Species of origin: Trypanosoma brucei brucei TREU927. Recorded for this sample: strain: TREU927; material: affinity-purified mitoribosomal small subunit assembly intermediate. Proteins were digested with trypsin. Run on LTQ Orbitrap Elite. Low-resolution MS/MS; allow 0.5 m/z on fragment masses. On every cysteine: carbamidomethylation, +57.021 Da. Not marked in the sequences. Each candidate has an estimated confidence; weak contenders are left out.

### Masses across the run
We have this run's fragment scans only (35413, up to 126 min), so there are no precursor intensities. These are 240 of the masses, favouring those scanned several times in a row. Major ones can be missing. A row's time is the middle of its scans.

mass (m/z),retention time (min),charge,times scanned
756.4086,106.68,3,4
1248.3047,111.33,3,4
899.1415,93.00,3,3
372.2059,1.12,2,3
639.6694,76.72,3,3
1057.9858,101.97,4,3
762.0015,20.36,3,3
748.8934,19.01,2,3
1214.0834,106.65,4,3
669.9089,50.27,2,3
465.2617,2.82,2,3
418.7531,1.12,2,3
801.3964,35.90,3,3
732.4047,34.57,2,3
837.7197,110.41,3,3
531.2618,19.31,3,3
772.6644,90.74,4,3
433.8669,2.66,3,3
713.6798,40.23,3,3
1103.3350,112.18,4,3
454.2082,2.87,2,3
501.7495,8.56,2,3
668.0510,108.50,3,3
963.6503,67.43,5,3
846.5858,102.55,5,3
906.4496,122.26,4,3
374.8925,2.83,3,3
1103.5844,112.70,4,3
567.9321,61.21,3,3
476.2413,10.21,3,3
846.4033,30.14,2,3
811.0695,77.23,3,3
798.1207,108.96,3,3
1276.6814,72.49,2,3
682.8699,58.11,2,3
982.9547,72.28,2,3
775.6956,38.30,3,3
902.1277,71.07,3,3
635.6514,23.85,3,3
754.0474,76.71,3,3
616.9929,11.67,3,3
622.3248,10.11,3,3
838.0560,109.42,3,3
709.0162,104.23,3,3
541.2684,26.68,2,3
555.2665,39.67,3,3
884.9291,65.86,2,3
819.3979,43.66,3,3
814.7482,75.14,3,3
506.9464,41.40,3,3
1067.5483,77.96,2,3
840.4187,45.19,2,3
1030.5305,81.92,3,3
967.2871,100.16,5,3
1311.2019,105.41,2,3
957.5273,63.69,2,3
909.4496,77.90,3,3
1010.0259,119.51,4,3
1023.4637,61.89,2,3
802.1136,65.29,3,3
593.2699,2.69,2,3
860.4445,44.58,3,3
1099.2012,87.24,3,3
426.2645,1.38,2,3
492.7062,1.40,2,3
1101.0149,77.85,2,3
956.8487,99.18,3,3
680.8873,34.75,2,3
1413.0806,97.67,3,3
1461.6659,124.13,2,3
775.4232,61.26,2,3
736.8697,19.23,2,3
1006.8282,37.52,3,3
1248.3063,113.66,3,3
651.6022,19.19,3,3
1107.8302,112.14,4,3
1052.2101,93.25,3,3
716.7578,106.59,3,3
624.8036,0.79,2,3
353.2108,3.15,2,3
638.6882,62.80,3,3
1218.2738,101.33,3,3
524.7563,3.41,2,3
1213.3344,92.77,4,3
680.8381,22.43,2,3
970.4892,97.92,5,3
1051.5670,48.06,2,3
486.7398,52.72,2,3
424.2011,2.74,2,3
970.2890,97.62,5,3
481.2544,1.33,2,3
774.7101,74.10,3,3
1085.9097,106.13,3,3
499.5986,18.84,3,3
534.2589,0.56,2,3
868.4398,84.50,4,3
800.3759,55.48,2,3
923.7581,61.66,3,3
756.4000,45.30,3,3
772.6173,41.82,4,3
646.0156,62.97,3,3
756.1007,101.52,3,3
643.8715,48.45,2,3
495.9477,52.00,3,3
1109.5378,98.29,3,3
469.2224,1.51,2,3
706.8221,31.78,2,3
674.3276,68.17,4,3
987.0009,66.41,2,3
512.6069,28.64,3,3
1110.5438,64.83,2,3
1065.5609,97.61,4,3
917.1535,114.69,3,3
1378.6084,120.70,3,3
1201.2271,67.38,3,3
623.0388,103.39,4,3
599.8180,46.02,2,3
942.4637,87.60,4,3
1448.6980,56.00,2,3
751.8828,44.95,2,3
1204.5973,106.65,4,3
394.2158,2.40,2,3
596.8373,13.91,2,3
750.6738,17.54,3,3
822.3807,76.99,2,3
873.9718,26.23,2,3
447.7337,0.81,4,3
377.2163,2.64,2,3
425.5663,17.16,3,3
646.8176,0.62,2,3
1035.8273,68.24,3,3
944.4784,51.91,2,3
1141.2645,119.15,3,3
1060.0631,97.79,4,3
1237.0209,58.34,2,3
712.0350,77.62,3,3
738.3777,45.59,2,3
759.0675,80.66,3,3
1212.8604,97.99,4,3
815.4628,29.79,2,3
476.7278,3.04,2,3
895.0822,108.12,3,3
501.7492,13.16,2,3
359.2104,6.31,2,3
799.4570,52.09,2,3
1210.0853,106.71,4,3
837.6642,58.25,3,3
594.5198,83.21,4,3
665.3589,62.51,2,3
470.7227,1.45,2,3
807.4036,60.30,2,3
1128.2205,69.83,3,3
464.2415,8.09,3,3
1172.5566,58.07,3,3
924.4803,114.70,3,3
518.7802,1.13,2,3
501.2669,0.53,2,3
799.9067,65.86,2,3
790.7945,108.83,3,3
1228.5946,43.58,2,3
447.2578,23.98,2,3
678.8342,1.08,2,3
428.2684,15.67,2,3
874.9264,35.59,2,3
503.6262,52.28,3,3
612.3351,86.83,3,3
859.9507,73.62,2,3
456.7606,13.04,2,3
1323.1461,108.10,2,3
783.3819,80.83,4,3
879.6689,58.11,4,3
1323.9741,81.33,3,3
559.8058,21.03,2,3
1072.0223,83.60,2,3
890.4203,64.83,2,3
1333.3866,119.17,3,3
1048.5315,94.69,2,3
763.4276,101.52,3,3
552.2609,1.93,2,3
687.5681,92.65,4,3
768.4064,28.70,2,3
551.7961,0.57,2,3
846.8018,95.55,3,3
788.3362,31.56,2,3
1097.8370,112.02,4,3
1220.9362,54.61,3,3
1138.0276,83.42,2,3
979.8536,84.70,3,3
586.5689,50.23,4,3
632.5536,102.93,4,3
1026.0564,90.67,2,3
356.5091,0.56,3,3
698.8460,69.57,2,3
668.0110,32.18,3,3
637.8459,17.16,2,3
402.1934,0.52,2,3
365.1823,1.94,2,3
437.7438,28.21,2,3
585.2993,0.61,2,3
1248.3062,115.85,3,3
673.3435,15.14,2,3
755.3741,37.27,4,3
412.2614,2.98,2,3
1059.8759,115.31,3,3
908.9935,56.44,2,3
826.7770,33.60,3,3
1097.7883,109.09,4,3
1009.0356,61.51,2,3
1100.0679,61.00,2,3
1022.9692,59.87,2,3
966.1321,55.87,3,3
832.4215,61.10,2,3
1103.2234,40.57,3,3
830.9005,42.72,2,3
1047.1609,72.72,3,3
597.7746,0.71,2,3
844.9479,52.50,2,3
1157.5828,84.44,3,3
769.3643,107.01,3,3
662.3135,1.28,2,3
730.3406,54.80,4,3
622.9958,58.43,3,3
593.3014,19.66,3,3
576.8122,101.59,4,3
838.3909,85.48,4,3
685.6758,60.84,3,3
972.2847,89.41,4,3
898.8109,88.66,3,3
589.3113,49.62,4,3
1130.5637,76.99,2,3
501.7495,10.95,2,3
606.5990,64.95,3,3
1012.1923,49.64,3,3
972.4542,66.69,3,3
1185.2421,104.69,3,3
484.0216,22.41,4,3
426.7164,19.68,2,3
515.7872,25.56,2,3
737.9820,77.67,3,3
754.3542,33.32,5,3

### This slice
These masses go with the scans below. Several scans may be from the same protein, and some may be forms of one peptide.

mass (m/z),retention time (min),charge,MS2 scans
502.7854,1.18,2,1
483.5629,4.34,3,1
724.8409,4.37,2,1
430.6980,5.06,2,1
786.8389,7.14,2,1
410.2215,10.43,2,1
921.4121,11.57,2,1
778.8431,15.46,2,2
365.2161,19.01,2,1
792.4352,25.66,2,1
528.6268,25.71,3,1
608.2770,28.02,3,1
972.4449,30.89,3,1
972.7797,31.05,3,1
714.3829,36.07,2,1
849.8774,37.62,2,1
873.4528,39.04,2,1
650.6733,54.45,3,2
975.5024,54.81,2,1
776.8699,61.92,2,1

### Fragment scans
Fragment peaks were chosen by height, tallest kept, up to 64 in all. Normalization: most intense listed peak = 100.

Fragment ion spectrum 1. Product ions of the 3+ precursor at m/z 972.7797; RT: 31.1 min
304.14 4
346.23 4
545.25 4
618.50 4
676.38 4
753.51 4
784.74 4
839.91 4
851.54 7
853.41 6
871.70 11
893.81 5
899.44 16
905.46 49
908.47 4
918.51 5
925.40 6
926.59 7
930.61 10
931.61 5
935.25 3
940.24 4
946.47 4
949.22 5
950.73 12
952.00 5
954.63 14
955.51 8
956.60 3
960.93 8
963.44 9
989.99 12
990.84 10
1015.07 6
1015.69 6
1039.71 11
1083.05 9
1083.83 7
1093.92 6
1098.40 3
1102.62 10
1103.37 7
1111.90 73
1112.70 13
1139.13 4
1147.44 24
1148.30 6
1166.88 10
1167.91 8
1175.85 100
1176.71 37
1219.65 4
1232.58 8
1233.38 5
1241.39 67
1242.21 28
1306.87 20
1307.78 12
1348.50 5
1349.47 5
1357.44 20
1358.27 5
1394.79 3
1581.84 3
Ion assignments:
618.50: y11(2+)
989.99: y17(2+)
1039.71: y18(2+)
1083.05: y19(2+)
1111.90: y20(2+)
1175.85: y22(2+)
1241.39: y23(2+)
1306.87: y24(2+)
871.70: y24(3+)
1357.44: y25(2+)
905.46: y25(3+)
304.14: b3
1102.62: y20-18(2+)
676.38: b7-18
899.44: y25-18(3+) or y25-17(3+)
1166.88: y22-18(2+) or y22-17(2+)
Likeliest peptide: AMTMMGAGSVSEEELRNPANHPFSHSK via the M+1 peak
Probability correct: 80%
Other contenders: AMTMMGAGSVSEEELRNPAN[+0.9840]HPFSHSK - 5%
From: J domain-containing protein (Tb11.01.2720, Q383I4)

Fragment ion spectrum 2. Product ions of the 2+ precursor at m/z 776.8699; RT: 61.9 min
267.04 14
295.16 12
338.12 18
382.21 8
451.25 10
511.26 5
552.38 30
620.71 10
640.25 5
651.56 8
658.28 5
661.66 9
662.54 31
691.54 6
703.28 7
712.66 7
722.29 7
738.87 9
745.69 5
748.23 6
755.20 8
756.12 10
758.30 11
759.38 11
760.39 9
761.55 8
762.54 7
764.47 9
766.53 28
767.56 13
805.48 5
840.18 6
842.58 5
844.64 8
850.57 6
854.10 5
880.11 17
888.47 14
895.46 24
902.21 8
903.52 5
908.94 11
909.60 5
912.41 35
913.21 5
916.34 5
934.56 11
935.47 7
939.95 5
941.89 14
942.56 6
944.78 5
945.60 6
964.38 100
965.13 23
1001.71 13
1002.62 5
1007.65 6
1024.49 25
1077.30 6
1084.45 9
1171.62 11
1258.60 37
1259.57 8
Ion assignments:
338.12: y2
451.25: y3
552.38: y4
651.56: y5
766.53: y6
895.46: y7
1024.49: y8
1171.62: y9
1258.60: y10
703.28: y11(2+)
295.16: b2
382.21: b3
658.28: b5
511.26: b4-18
640.25: b5-18
1084.45: b9-18
267.04: a2
759.38: a6
767.56: y6 iso1
1259.57: y10 iso1
Likeliest peptide: FFSFEEDVTIYR
Probability correct: 99%
Other contenders: none found
From: J domain-containing protein (Tb11.01.2720, Q383I4)

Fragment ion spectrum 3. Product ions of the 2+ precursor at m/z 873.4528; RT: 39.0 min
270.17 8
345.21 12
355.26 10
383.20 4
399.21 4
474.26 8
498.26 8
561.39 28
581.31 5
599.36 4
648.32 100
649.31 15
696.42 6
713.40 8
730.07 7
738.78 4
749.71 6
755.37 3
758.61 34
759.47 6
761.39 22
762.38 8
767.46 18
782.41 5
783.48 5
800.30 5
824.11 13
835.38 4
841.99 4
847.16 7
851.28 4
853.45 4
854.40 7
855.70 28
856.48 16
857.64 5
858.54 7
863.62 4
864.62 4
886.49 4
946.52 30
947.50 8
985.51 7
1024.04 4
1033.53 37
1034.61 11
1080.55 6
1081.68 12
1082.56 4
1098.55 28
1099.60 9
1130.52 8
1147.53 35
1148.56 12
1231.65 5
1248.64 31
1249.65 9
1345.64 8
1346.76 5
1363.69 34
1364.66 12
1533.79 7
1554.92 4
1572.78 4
Ion assignments:
345.21: y3
474.26: y4
561.39: y5
648.32: y6
761.39: y7
946.52: y9
1033.53: y10
1147.53: y11
1248.64: y12
1363.69: y13
738.78: y14(2+)
1533.79: y15
767.46: y15(2+)
824.11: y16(2+)
270.17: b3
383.20: b4
498.26: b5
599.36: b6
713.40: b7
800.30: b8
985.51: b10
1098.55: b11
1130.52: y11-17
1231.65: y12-17
1345.64: y13-18
758.61: y15-18(2+)
581.31: b6-18
696.42: b7-17
782.41: b8-18
783.48: b8-17
853.45: b9-18
854.40: b9-17
1080.55: b11-18
1081.68: b11-17
355.26: a4
649.31: y6 iso1
762.38: y7 iso1
947.50: y9 iso1
1034.61: y10 iso1
1082.56: b11-17 iso1
1099.60: b11 iso1
1148.56: y11 iso1
1249.65: y12 iso1
1346.76: y13-18 iso1
1364.66: y13 iso1
Likeliest peptide: VLGLDTNSANISSEAVR
Probability correct: 99%
Other contenders: none found
From: J domain-containing protein (Tb11.01.2720, Q383I4)

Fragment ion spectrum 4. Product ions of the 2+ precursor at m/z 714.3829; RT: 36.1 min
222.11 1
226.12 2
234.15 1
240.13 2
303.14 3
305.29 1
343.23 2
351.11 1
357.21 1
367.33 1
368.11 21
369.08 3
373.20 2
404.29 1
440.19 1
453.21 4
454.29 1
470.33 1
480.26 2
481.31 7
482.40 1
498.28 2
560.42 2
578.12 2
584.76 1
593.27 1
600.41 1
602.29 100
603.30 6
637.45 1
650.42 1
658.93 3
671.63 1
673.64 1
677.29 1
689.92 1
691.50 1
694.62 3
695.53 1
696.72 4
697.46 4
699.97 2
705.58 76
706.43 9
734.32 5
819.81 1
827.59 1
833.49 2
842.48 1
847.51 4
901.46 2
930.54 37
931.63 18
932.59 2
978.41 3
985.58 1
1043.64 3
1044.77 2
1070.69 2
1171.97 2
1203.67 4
Ion assignments:
560.42: y6
833.49: y8
930.54: y9
1043.64: y10
240.13: b2-17
368.11: b3-17
480.26: b4-18
481.31: b4-17
705.58: parent-18(2+)
369.08: b3-17 iso1
482.40: b4-17 iso1
931.63: y9 iso1
1044.77: y10 iso1
Likeliest peptide: QQQLPSWGVVASK
Probability correct: 99%
Other contenders: none found
From: J domain-containing protein (Tb11.01.2720, Q383I4)

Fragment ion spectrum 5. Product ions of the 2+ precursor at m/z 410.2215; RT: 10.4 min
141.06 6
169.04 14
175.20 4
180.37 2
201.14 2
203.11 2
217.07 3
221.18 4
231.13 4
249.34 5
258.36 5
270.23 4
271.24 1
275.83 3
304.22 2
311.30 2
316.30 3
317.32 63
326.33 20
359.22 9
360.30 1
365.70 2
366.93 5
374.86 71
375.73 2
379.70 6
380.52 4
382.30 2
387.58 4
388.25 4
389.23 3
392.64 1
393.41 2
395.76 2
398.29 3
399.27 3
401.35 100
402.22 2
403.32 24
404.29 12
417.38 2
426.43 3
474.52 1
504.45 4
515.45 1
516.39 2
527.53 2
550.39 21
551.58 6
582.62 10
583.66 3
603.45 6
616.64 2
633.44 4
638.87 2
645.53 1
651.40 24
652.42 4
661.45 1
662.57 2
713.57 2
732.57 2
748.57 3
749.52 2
Ion assignments:
175.20: y1
304.22: y2
403.32: y3
550.39: y4
651.40: y5
326.33: y5(2+)
748.57: y6
374.86: y6(2+)
169.04: b2
270.23: b3
516.39: b5
633.44: y5-18
317.32: y5-18(2+)
399.27: b4-18
401.35: parent-18(2+)
551.58: y4 iso1
652.42: y5 iso1
749.52: y6 iso1
Likeliest peptide: APTFVER
Probability correct: 99%
Other contenders: none found
From: J domain-containing protein (Tb11.01.2720, Q383I4)

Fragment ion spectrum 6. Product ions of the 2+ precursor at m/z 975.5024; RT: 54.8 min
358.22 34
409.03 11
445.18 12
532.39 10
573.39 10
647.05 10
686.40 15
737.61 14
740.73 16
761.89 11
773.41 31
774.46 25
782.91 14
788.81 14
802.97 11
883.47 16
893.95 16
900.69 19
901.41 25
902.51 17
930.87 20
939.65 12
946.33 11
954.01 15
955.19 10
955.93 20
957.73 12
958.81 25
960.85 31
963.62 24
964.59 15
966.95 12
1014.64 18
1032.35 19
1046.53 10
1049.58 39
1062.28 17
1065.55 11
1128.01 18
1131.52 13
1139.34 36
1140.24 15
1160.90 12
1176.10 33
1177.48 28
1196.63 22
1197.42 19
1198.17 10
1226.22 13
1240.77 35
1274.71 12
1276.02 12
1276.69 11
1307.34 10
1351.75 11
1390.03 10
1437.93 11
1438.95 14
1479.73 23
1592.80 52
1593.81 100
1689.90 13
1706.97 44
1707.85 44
Ion assignments:
358.22: y3
686.40: y7
773.41: y8
901.41: y9
1014.64: y10
573.39: y11(2+)
1274.71: y12
1049.58: b9
1177.48: b10
1351.75: b12
1479.73: b14
1592.80: b15
1706.97: b16
883.47: y9-18
1689.90: b16-17
902.51: y9 iso1
1707.85: b16 iso1
Likeliest peptide: IINTAYEMLQSSGALNPK
Probability correct: 99%
Other contenders: none found
From: J domain-containing protein (Tb11.01.2720, Q383I4)

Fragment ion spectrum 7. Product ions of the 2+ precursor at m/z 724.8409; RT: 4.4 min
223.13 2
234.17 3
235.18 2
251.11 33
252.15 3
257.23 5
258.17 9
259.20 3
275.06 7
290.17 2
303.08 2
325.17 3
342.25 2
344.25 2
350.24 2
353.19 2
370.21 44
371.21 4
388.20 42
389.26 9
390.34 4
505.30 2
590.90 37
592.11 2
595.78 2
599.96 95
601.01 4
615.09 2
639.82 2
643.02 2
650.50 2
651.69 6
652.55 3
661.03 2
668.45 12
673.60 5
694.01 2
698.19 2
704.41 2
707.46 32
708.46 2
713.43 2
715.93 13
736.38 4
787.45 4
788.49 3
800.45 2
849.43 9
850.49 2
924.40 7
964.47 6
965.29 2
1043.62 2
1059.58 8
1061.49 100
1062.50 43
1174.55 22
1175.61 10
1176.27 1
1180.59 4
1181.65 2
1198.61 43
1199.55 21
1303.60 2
Ion assignments:
275.06: y2
505.30: y4
325.17: y6(2+)
736.38: y7
849.43: y8
964.47: y9
1061.49: y10
1198.61: y11
599.96: y11(2+)
668.45: y12(2+)
251.11: b2
388.20: b3
713.43: b6
800.45: b7
1059.58: b10
1174.55: b11
257.23: y2-18
258.17: y2-17
1043.62: y10-18
1180.59: y11-18
590.90: y11-18(2+)
234.17: b2-17
370.21: b3-18
715.93: parent-18(2+)
389.26: b3 iso1
850.49: y8 iso1
965.29: y9 iso1
1062.50: y10 iso1
1175.61: b11 iso1
1181.65: y11-18 iso1
1199.55: y11 iso1
Likeliest peptide: LHHPDISSGDDQK
Probability correct: 99%
Other contenders: none found
From: J domain-containing protein (Tb11.01.2720, Q383I4)

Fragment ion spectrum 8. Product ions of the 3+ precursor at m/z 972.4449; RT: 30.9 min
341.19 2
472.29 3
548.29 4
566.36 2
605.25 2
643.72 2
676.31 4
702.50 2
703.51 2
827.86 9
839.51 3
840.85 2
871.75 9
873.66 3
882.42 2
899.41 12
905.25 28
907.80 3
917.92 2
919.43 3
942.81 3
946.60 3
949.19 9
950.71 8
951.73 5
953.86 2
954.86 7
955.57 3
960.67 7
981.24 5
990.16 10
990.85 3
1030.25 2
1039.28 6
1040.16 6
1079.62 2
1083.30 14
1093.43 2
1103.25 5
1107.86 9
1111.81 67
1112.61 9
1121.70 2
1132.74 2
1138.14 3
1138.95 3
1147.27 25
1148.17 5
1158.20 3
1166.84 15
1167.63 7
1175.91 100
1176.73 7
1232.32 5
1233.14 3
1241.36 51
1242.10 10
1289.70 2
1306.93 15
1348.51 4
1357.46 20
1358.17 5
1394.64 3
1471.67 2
Ion assignments:
702.50: y6
839.51: y7
1121.70: y10
990.16: y17(2+)
1083.30: y19(2+)
1111.81: y20(2+)
1175.91: y22(2+)
1241.36: y23(2+)
827.86: y23(3+)
1306.93: y24(2+)
871.75: y24(3+)
1357.46: y25(2+)
905.25: y25(3+)
949.19: y26(3+)
566.36: b5
840.85: b16(2+)
1107.86: b21(2+)
1166.84: y22-18(2+)
548.29: b5-18
676.31: b7-18
919.43: b10-18
899.41: y25-18(3+) or y25-17(3+)
1147.27: y21(2+) or b22-18(2+)
Likeliest peptide: AMTMMGAGSVSEEELRNPANHPFSHSK
Probability correct: 99%
Other contenders: none found
From: J domain-containing protein (Tb11.01.2720, Q383I4)

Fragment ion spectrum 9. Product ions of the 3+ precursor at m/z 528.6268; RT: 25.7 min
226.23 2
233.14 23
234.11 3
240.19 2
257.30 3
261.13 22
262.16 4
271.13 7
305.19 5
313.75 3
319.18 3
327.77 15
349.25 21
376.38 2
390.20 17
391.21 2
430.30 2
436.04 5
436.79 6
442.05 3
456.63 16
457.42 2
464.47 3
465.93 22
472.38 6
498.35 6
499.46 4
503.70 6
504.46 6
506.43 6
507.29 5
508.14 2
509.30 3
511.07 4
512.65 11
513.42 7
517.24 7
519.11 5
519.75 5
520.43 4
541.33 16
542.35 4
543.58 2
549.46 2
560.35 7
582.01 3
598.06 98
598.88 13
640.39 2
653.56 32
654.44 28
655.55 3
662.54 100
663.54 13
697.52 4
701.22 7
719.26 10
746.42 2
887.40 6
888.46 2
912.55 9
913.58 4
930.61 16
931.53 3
Ion assignments:
305.19: y3
560.35: y6
746.42: y7
930.61: y9
465.93: y9(2+)
327.77: b5(2+)
512.65: b8(2+)
640.39: b11(2+)
719.26: b13(2+)
912.55: y9-18
257.30: a2
541.33: b4 or b9(2+)
913.58: y9-18 iso1
931.53: y9 iso1
Likeliest peptide: RQQQLPSWGVVASK
Probability correct: 99%
Other contenders: none found
From: J domain-containing protein (Tb11.01.2720, Q383I4)

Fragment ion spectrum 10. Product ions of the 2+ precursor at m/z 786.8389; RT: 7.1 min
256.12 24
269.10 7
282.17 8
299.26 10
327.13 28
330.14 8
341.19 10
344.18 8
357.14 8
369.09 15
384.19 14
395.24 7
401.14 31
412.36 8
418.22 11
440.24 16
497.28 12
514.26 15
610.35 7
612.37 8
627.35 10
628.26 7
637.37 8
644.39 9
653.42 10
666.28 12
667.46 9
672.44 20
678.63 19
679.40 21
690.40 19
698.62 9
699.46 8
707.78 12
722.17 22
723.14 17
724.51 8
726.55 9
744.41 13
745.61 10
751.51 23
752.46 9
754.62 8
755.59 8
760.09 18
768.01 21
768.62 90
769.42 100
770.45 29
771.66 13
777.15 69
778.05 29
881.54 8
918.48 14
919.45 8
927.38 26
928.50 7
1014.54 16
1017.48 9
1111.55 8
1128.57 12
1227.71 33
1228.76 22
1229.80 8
Ion assignments:
666.28: y5
927.38: y8
1014.54: y9
1128.57: y10
679.40: y13(2+)
707.78: y14(2+)
751.51: y15(2+)
1111.55: y10-17
299.26: b4-18
357.14: b5-17
928.50: y8 iso1
Likeliest peptide: ASGTGANSGGFNM[+15.9949]TER
Probability correct: 90%
Other contenders: none found
From: J domain-containing protein (Tb11.01.2720, Q383I4)

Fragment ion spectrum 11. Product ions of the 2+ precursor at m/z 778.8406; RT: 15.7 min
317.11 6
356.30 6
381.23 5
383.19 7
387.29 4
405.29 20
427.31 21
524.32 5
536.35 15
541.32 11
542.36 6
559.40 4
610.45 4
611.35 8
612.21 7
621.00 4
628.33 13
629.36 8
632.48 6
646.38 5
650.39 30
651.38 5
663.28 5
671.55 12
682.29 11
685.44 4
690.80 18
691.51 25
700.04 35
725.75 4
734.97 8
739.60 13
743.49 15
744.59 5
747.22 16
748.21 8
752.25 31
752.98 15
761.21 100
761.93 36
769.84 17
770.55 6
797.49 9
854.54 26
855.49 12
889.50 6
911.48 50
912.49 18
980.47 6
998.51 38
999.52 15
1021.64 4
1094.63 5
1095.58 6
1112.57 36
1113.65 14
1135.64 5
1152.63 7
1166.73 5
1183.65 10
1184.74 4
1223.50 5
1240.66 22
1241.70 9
Compared with scan 10, this peptide measures about 16.00 Da lighter. Shifted by that mass, divided by the ion's charge: that scan's y5 to 650.39, y8 to 911.48, y9 to 998.51, y10 to 1112.57, y13(2+) to 671.55.
Ion assignments:
405.29: y3
536.35: y4
650.39: y5
797.49: y6
854.54: y7
911.48: y8
998.51: y9
1112.57: y10
1183.65: y11
1240.66: y12
621.00: y12(2+)
671.55: y13(2+)
700.04: y14(2+)
317.11: b4
559.40: b7
646.38: b8
1021.64: b12
1152.63: b13
387.29: y3-18
980.47: y9-18
1094.63: y10-18
1095.58: y10-17
1223.50: y12-17
356.30: b5-18
427.31: b6-18
541.32: b7-18
628.33: b8-18
685.44: b9-18
889.50: b11-18
1135.64: b13-17
743.49: y15(2+) or b10-17
769.84: parent-18(2+)
651.38: y5 iso1
855.49: y7 iso1
912.49: y8 iso1
999.52: y9 iso1
1113.65: y10 iso1
1184.74: y11 iso1
1241.70: y12 iso1
Likeliest peptide: ASGTGANSGGFNMTER
Probability correct: 99%
Other contenders: none found
From: J domain-containing protein (Tb11.01.2720, Q383I4)

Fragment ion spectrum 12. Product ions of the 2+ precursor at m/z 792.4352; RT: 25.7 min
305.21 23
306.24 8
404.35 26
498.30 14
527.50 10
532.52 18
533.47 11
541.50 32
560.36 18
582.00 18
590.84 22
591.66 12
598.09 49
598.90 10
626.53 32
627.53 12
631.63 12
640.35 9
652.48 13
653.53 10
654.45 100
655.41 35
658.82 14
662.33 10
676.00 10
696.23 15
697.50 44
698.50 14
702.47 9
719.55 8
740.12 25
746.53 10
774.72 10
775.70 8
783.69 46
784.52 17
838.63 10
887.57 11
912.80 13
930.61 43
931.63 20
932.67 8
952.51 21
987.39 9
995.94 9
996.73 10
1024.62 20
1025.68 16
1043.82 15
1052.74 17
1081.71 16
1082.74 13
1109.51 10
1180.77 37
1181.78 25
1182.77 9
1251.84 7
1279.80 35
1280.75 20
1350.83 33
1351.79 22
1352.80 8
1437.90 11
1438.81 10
The same neutral mass as scan 9, in a different charge state and at about the same time. Recurring here: scan 9's y3, y6, y7 and y9.
Ion assignments:
305.21: y3
404.35: y4
560.36: y6
746.53: y7
930.61: y9
1043.82: y10
654.45: b5
838.63: b7
1024.62: b8
1081.71: b9
1180.77: b10
1279.80: b11
1350.83: b12
676.00: b12(2+)
1437.90: b13
626.53: a5
1251.84: a11
541.50: b4 or b9(2+)
783.69: parent-18(2+)
655.41: b5 iso1
931.63: y9 iso1
1082.74: b9 iso1
1181.78: b10 iso1
1280.75: b11 iso1
1351.79: b12 iso1
1438.81: b13 iso1
Likeliest peptide: RQQQLPSWGVVASK
Probability correct: 99%
Other contenders: none found
From: J domain-containing protein (Tb11.01.2720, Q383I4)

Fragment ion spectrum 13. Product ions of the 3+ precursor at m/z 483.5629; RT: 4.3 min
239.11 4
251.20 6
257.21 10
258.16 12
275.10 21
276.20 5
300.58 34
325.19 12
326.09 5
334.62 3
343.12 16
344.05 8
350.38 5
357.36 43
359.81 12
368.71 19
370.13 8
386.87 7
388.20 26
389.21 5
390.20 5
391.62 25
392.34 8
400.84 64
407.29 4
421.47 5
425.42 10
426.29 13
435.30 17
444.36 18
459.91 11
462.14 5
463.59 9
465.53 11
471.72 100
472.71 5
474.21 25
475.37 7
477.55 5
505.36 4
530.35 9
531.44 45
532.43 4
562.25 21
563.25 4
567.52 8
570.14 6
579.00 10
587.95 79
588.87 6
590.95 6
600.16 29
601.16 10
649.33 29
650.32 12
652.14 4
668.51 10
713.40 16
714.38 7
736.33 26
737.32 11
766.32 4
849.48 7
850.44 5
The same neutral mass as scan 7, at another charge and at about the same time. The peaks in common include scan 7's b3, b6, y2, y4, y6(2+), y7, y8 and y12(2+).
Ion assignments:
275.10: y2
505.36: y4
562.25: y5
649.33: y6
325.19: y6(2+)
736.33: y7
368.71: y7(2+)
849.48: y8
425.42: y8(2+)
531.44: y10(2+)
668.51: y12(2+)
251.20: b2
388.20: b3
300.58: b5(2+)
713.40: b6
357.36: b6(2+)
400.84: b7(2+)
444.36: b8(2+)
530.35: b10(2+)
587.95: b11(2+)
257.21: y2-18
258.16: y2-17
359.81: y7-18(2+)
579.00: b11-18(2+)
435.30: b8-18(2+) or b12(3+)
600.16: b5 or y11(2+)
389.21: b3 iso1
563.25: y5 iso1
650.32: y6 iso1
714.38: b6 iso1
737.32: y7 iso1
850.44: y8 iso1
Likeliest peptide: LHHPDISSGDDQK
Probability correct: 99%
Other contenders: none found
From: J domain-containing protein (Tb11.01.2720, Q383I4)

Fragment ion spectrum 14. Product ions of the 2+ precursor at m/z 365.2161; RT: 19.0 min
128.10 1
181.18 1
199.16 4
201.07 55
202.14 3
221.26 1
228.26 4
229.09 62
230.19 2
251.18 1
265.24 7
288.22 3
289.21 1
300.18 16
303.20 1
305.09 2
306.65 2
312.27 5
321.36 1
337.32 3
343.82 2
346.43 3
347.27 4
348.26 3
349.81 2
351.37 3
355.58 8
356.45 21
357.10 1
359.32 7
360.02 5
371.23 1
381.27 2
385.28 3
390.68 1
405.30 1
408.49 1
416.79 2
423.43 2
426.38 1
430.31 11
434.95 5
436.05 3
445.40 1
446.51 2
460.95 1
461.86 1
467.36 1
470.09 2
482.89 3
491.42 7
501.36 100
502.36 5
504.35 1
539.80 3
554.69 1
Ion assignments:
288.22: y2
359.32: y3
430.31: y4
501.36: y5
229.09: b2
300.18: b3
201.07: a2
356.45: parent-18(2+)
502.36: y5 iso1
Likeliest peptide: DIAAALR
Probability correct: 80%
Other contenders: none found
From: J domain-containing protein (Tb11.01.2720, Q383I4), if the peptide is right

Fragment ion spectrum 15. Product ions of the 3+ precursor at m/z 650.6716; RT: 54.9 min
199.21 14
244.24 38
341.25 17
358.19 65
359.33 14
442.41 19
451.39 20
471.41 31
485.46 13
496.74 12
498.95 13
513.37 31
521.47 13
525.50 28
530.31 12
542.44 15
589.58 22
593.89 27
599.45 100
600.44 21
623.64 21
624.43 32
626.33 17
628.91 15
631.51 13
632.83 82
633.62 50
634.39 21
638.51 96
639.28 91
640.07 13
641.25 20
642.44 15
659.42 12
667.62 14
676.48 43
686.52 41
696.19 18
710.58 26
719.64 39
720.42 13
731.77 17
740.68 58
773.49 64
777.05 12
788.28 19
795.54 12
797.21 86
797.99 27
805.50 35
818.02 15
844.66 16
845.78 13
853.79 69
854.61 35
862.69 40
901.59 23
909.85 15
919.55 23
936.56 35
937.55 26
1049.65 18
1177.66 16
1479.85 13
Same neutral mass as scan 6, at another charge and at about the same time. Recurring here: scan 6's b9, b10, b14, y3, y7, y8 and y9.
Ion assignments:
244.24: y2
358.19: y3
471.41: y4
542.44: y5
599.45: y6
686.52: y7
773.49: y8
901.59: y9
451.39: y9(2+)
719.64: y13(2+)
862.69: y16(2+)
513.37: b5
936.56: b8
1049.65: b9
525.50: b9(2+)
1177.66: b10
589.58: b10(2+)
632.83: b11(2+)
1479.85: b14
740.68: b14(2+)
797.21: b15(2+)
498.95: y10-18(2+)
628.91: y12-18(2+)
710.58: y13-18(2+)
659.42: b6-17
667.62: b12-18(2+)
199.21: a2
341.25: b3 or y3-17
442.41: b4 or y9-18(2+)
676.48: b6 or b12(2+)
805.50: b7 or y15(2+)
853.79: b16(2+) or y16-18(2+)
359.33: y3 iso1
600.44: y6 iso1
937.55: b8 iso1
Likeliest peptide: IINTAYEMLQSSGALNPK
Probability correct: 99%
Other contenders: none found
From: J domain-containing protein (Tb11.01.2720, Q383I4)

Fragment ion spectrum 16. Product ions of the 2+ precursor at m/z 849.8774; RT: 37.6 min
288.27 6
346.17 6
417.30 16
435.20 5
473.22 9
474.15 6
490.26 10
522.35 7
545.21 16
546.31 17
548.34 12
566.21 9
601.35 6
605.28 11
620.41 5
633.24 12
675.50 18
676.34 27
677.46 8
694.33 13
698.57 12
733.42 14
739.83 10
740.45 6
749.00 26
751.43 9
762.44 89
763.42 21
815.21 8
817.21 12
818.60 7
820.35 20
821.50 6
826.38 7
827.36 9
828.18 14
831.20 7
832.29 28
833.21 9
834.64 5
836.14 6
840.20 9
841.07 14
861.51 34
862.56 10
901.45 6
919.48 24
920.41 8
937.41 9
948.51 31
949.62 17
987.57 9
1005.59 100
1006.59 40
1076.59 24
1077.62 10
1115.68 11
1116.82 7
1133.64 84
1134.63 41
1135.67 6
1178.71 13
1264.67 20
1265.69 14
Relative to scan 8, this peptide measures about 1216.57 Da lighter. The peaks in common include scan 8's b5. Shifted by that mass, divided by the ion's charge: scan 8's y24(2+) to 698.57 (y13(2+) here), y25(2+) to 749.00 (y14(2+) here).
Ion assignments:
288.27: y2
417.30: y3
546.31: y4
675.50: y5
762.44: y6
861.51: y7
948.51: y8
1005.59: y9
1076.59: y10
1133.64: y11
1264.67: y12
698.57: y13(2+)
749.00: y14(2+)
435.20: b4
566.21: b5
694.33: b7
751.43: b8
937.41: b10
987.57: y9-18
548.34: b5-18
605.28: b6-18
676.34: b7-18
733.42: b8-18
820.35: b9-18
919.48: b10-18
841.07: parent-18(2+)
677.46: b7-18 iso1
763.42: y6 iso1
821.50: b9-18 iso1
862.56: y7 iso1
920.41: b10-18 iso1
949.62: y8 iso1
1006.59: y9 iso1
1077.62: y10 iso1
1134.63: y11 iso1
1265.69: y12 iso1
Likeliest peptide: AMTMMGAGSVSEEELR
Probability correct: 99%
Other contenders: none found
From: J domain-containing protein (Tb11.01.2720, Q383I4)

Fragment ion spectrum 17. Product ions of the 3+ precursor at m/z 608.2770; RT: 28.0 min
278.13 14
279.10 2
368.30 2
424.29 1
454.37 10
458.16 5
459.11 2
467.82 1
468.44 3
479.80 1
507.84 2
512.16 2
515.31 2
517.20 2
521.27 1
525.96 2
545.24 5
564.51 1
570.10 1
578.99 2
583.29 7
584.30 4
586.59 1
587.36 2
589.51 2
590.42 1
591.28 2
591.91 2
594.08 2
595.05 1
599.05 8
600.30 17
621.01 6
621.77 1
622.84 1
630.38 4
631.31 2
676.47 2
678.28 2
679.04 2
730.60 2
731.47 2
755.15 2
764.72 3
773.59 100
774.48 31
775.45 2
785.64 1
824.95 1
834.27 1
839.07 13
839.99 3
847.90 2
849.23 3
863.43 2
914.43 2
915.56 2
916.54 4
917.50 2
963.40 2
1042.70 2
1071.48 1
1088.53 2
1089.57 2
Ion assignments:
278.13: y2
454.37: y7(2+)
621.01: y10(2+)
468.44: b4
583.29: b5
730.60: b6
916.54: b8
1088.53: b10
773.59: b13(2+)
839.07: b14(2+)
917.50: b8 iso1
1089.57: b10 iso1
Likeliest peptide: RVPDDFADGDRWDMK
Probability correct: 99%
Other contenders: none found
From: J domain-containing protein (Tb11.01.2720, Q383I4)

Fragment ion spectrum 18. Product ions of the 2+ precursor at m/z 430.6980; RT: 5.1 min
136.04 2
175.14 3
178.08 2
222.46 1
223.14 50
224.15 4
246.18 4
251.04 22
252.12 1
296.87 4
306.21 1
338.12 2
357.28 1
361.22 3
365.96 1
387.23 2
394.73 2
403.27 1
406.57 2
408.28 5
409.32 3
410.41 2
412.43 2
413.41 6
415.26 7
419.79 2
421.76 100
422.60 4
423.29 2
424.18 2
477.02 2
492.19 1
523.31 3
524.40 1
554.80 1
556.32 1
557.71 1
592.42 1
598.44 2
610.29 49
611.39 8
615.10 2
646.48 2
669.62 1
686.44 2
Ion assignments:
175.14: y1
246.18: y2
523.31: y4
610.29: y5
251.04: b2
686.44: b6
223.14: a2
424.18: a4
421.76: parent-18(2+)
611.39: y5 iso1
Likeliest peptide: SYSNYAR
Probability correct: 99%
Other contenders: none found
From: J domain-containing protein (Tb11.01.2720, Q383I4)

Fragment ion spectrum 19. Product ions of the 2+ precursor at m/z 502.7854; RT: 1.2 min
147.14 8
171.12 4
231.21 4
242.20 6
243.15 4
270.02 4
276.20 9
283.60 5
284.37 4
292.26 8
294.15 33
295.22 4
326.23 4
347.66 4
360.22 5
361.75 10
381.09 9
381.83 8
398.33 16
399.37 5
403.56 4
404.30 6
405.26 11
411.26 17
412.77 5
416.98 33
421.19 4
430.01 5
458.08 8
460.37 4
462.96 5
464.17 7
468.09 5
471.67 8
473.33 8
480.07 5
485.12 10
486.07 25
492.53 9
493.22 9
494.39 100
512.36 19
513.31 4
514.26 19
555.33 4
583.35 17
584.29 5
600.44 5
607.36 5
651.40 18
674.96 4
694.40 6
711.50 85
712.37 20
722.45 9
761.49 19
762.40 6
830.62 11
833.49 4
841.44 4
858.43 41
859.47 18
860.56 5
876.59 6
Ion assignments:
147.14: y1
294.15: y2
493.22: y4
607.36: y5
398.33: b3
512.36: b4
583.35: b5
711.50: b6
858.43: b7
276.20: y2-18
404.30: y3-18
405.26: y3-17
381.09: b3-17
694.40: b6-17
841.44: b7-17
242.20: a2
399.37: b3 iso1
513.31: b4 iso1
584.29: b5 iso1
712.37: b6 iso1
859.47: b7 iso1
Likeliest peptide: RLQNAQFK
Probability correct: 99%
Other contenders: none found
From: J domain-containing protein (Tb11.01.2720, Q383I4)

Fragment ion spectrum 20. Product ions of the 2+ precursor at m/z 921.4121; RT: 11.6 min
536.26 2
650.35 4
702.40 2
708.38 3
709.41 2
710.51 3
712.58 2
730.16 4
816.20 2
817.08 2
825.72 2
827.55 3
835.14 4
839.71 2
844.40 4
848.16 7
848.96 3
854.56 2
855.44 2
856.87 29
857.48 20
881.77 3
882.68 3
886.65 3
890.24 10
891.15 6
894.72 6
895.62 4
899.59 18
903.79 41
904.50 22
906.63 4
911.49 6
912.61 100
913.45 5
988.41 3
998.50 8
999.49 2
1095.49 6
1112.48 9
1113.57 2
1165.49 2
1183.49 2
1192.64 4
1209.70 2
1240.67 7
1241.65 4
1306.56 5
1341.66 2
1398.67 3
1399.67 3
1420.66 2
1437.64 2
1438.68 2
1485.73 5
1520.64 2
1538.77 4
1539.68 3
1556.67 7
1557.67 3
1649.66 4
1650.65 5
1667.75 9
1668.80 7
Against scan 11, this peptide measures about 285.14 Da heavier. Shared peaks include scan 11's y4, y5, y7, y8, y9, y10, y11 and y12. Shifted by that mass: that scan's b7 to 844.40 (b9 here), b12 to 1306.56 (b14 here), b13 to 1437.64 (b15 here).
Ion assignments:
536.26: y4
650.35: y5
854.56: y7
911.49: y8
998.50: y9
1112.48: y10
1183.49: y11
1240.67: y12
1341.66: y13
1398.67: y14
1485.73: y15
1556.67: y16
856.87: y17(2+)
844.40: b9
988.41: b11
1192.64: b13
1306.56: b14
1437.64: b15
1667.75: b17
1095.49: y10-17
1165.49: y11-18
827.55: b9-17
1420.66: b15-17
1520.64: b16-18
1649.66: b17-18
1650.65: b17-17
702.40: a8
912.61: parent-18(2+)
999.49: y9 iso1
1113.57: y10 iso1
1241.65: y12 iso1
1399.67: y14 iso1
1438.68: b15 iso1
1557.67: y16 iso1
1668.80: b17 iso1
Likeliest peptide: ERASGTGANSGGFNMTER
Probability correct: 99%
Other contenders: none found
From: J domain-containing protein (Tb11.01.2720, Q383I4)

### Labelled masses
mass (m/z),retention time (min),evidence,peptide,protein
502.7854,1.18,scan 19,RLQNAQFK,J domain-containing protein (Q383I4)
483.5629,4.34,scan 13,LHHPDISSGDDQK,J domain-containing protein (Q383I4)
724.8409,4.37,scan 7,LHHPDISSGDDQK,J domain-containing protein (Q383I4)
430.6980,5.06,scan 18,SYSNYAR,J domain-containing protein (Q383I4)
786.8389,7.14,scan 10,ASGTGANSGGFNM[+15.9949]TER,J domain-containing protein (Q383I4)
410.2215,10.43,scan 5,APTFVER,J domain-containing protein (Q383I4)
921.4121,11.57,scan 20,ERASGTGANSGGFNMTER,J domain-containing protein (Q383I4)
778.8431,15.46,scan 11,ASGTGANSGGFNMTER,J domain-containing protein (Q383I4)
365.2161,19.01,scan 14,DIAAALR (uncertain),"J domain-containing protein (Q383I4), if the peptide is right"
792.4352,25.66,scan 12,RQQQLPSWGVVASK,J domain-containing protein (Q383I4)
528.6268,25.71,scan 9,RQQQLPSWGVVASK,J domain-containing protein (Q383I4)
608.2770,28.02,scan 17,RVPDDFADGDRWDMK,J domain-containing protein (Q383I4)
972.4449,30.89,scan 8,AMTMMGAGSVSEEELRNPANHPFSHSK,J domain-containing protein (Q383I4)
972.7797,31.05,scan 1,AMTMMGAGSVSEEELRNPANHPFSHSK via the M+1 peak (uncertain),J domain-containing protein (Q383I4)
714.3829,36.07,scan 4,QQQLPSWGVVASK,J domain-containing protein (Q383I4)
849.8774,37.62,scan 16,AMTMMGAGSVSEEELR,J domain-containing protein (Q383I4)
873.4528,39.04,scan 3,VLGLDTNSANISSEAVR,J domain-containing protein (Q383I4)
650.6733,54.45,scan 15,IINTAYEMLQSSGALNPK,J domain-containing protein (Q383I4)
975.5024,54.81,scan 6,IINTAYEMLQSSGALNPK,J domain-containing protein (Q383I4)
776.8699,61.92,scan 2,FFSFEEDVTIYR,J domain-containing protein (Q383I4)

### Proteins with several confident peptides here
- Scans 1, 2, 3, 4, 5, 6, 7, 8, 9, 10, 11, 12, 13, 15, 16, 17, 18, 19 and 20: 14 peptides of J domain-containing protein (Tb11.01.2720, Q383I4). These scans cover residues 24-40, 49-61, 64-81, 119-133, 140-178, 196-210, 227-244, 298-311 and 315-321 of its 329 residues. Scan 14 may belong here too.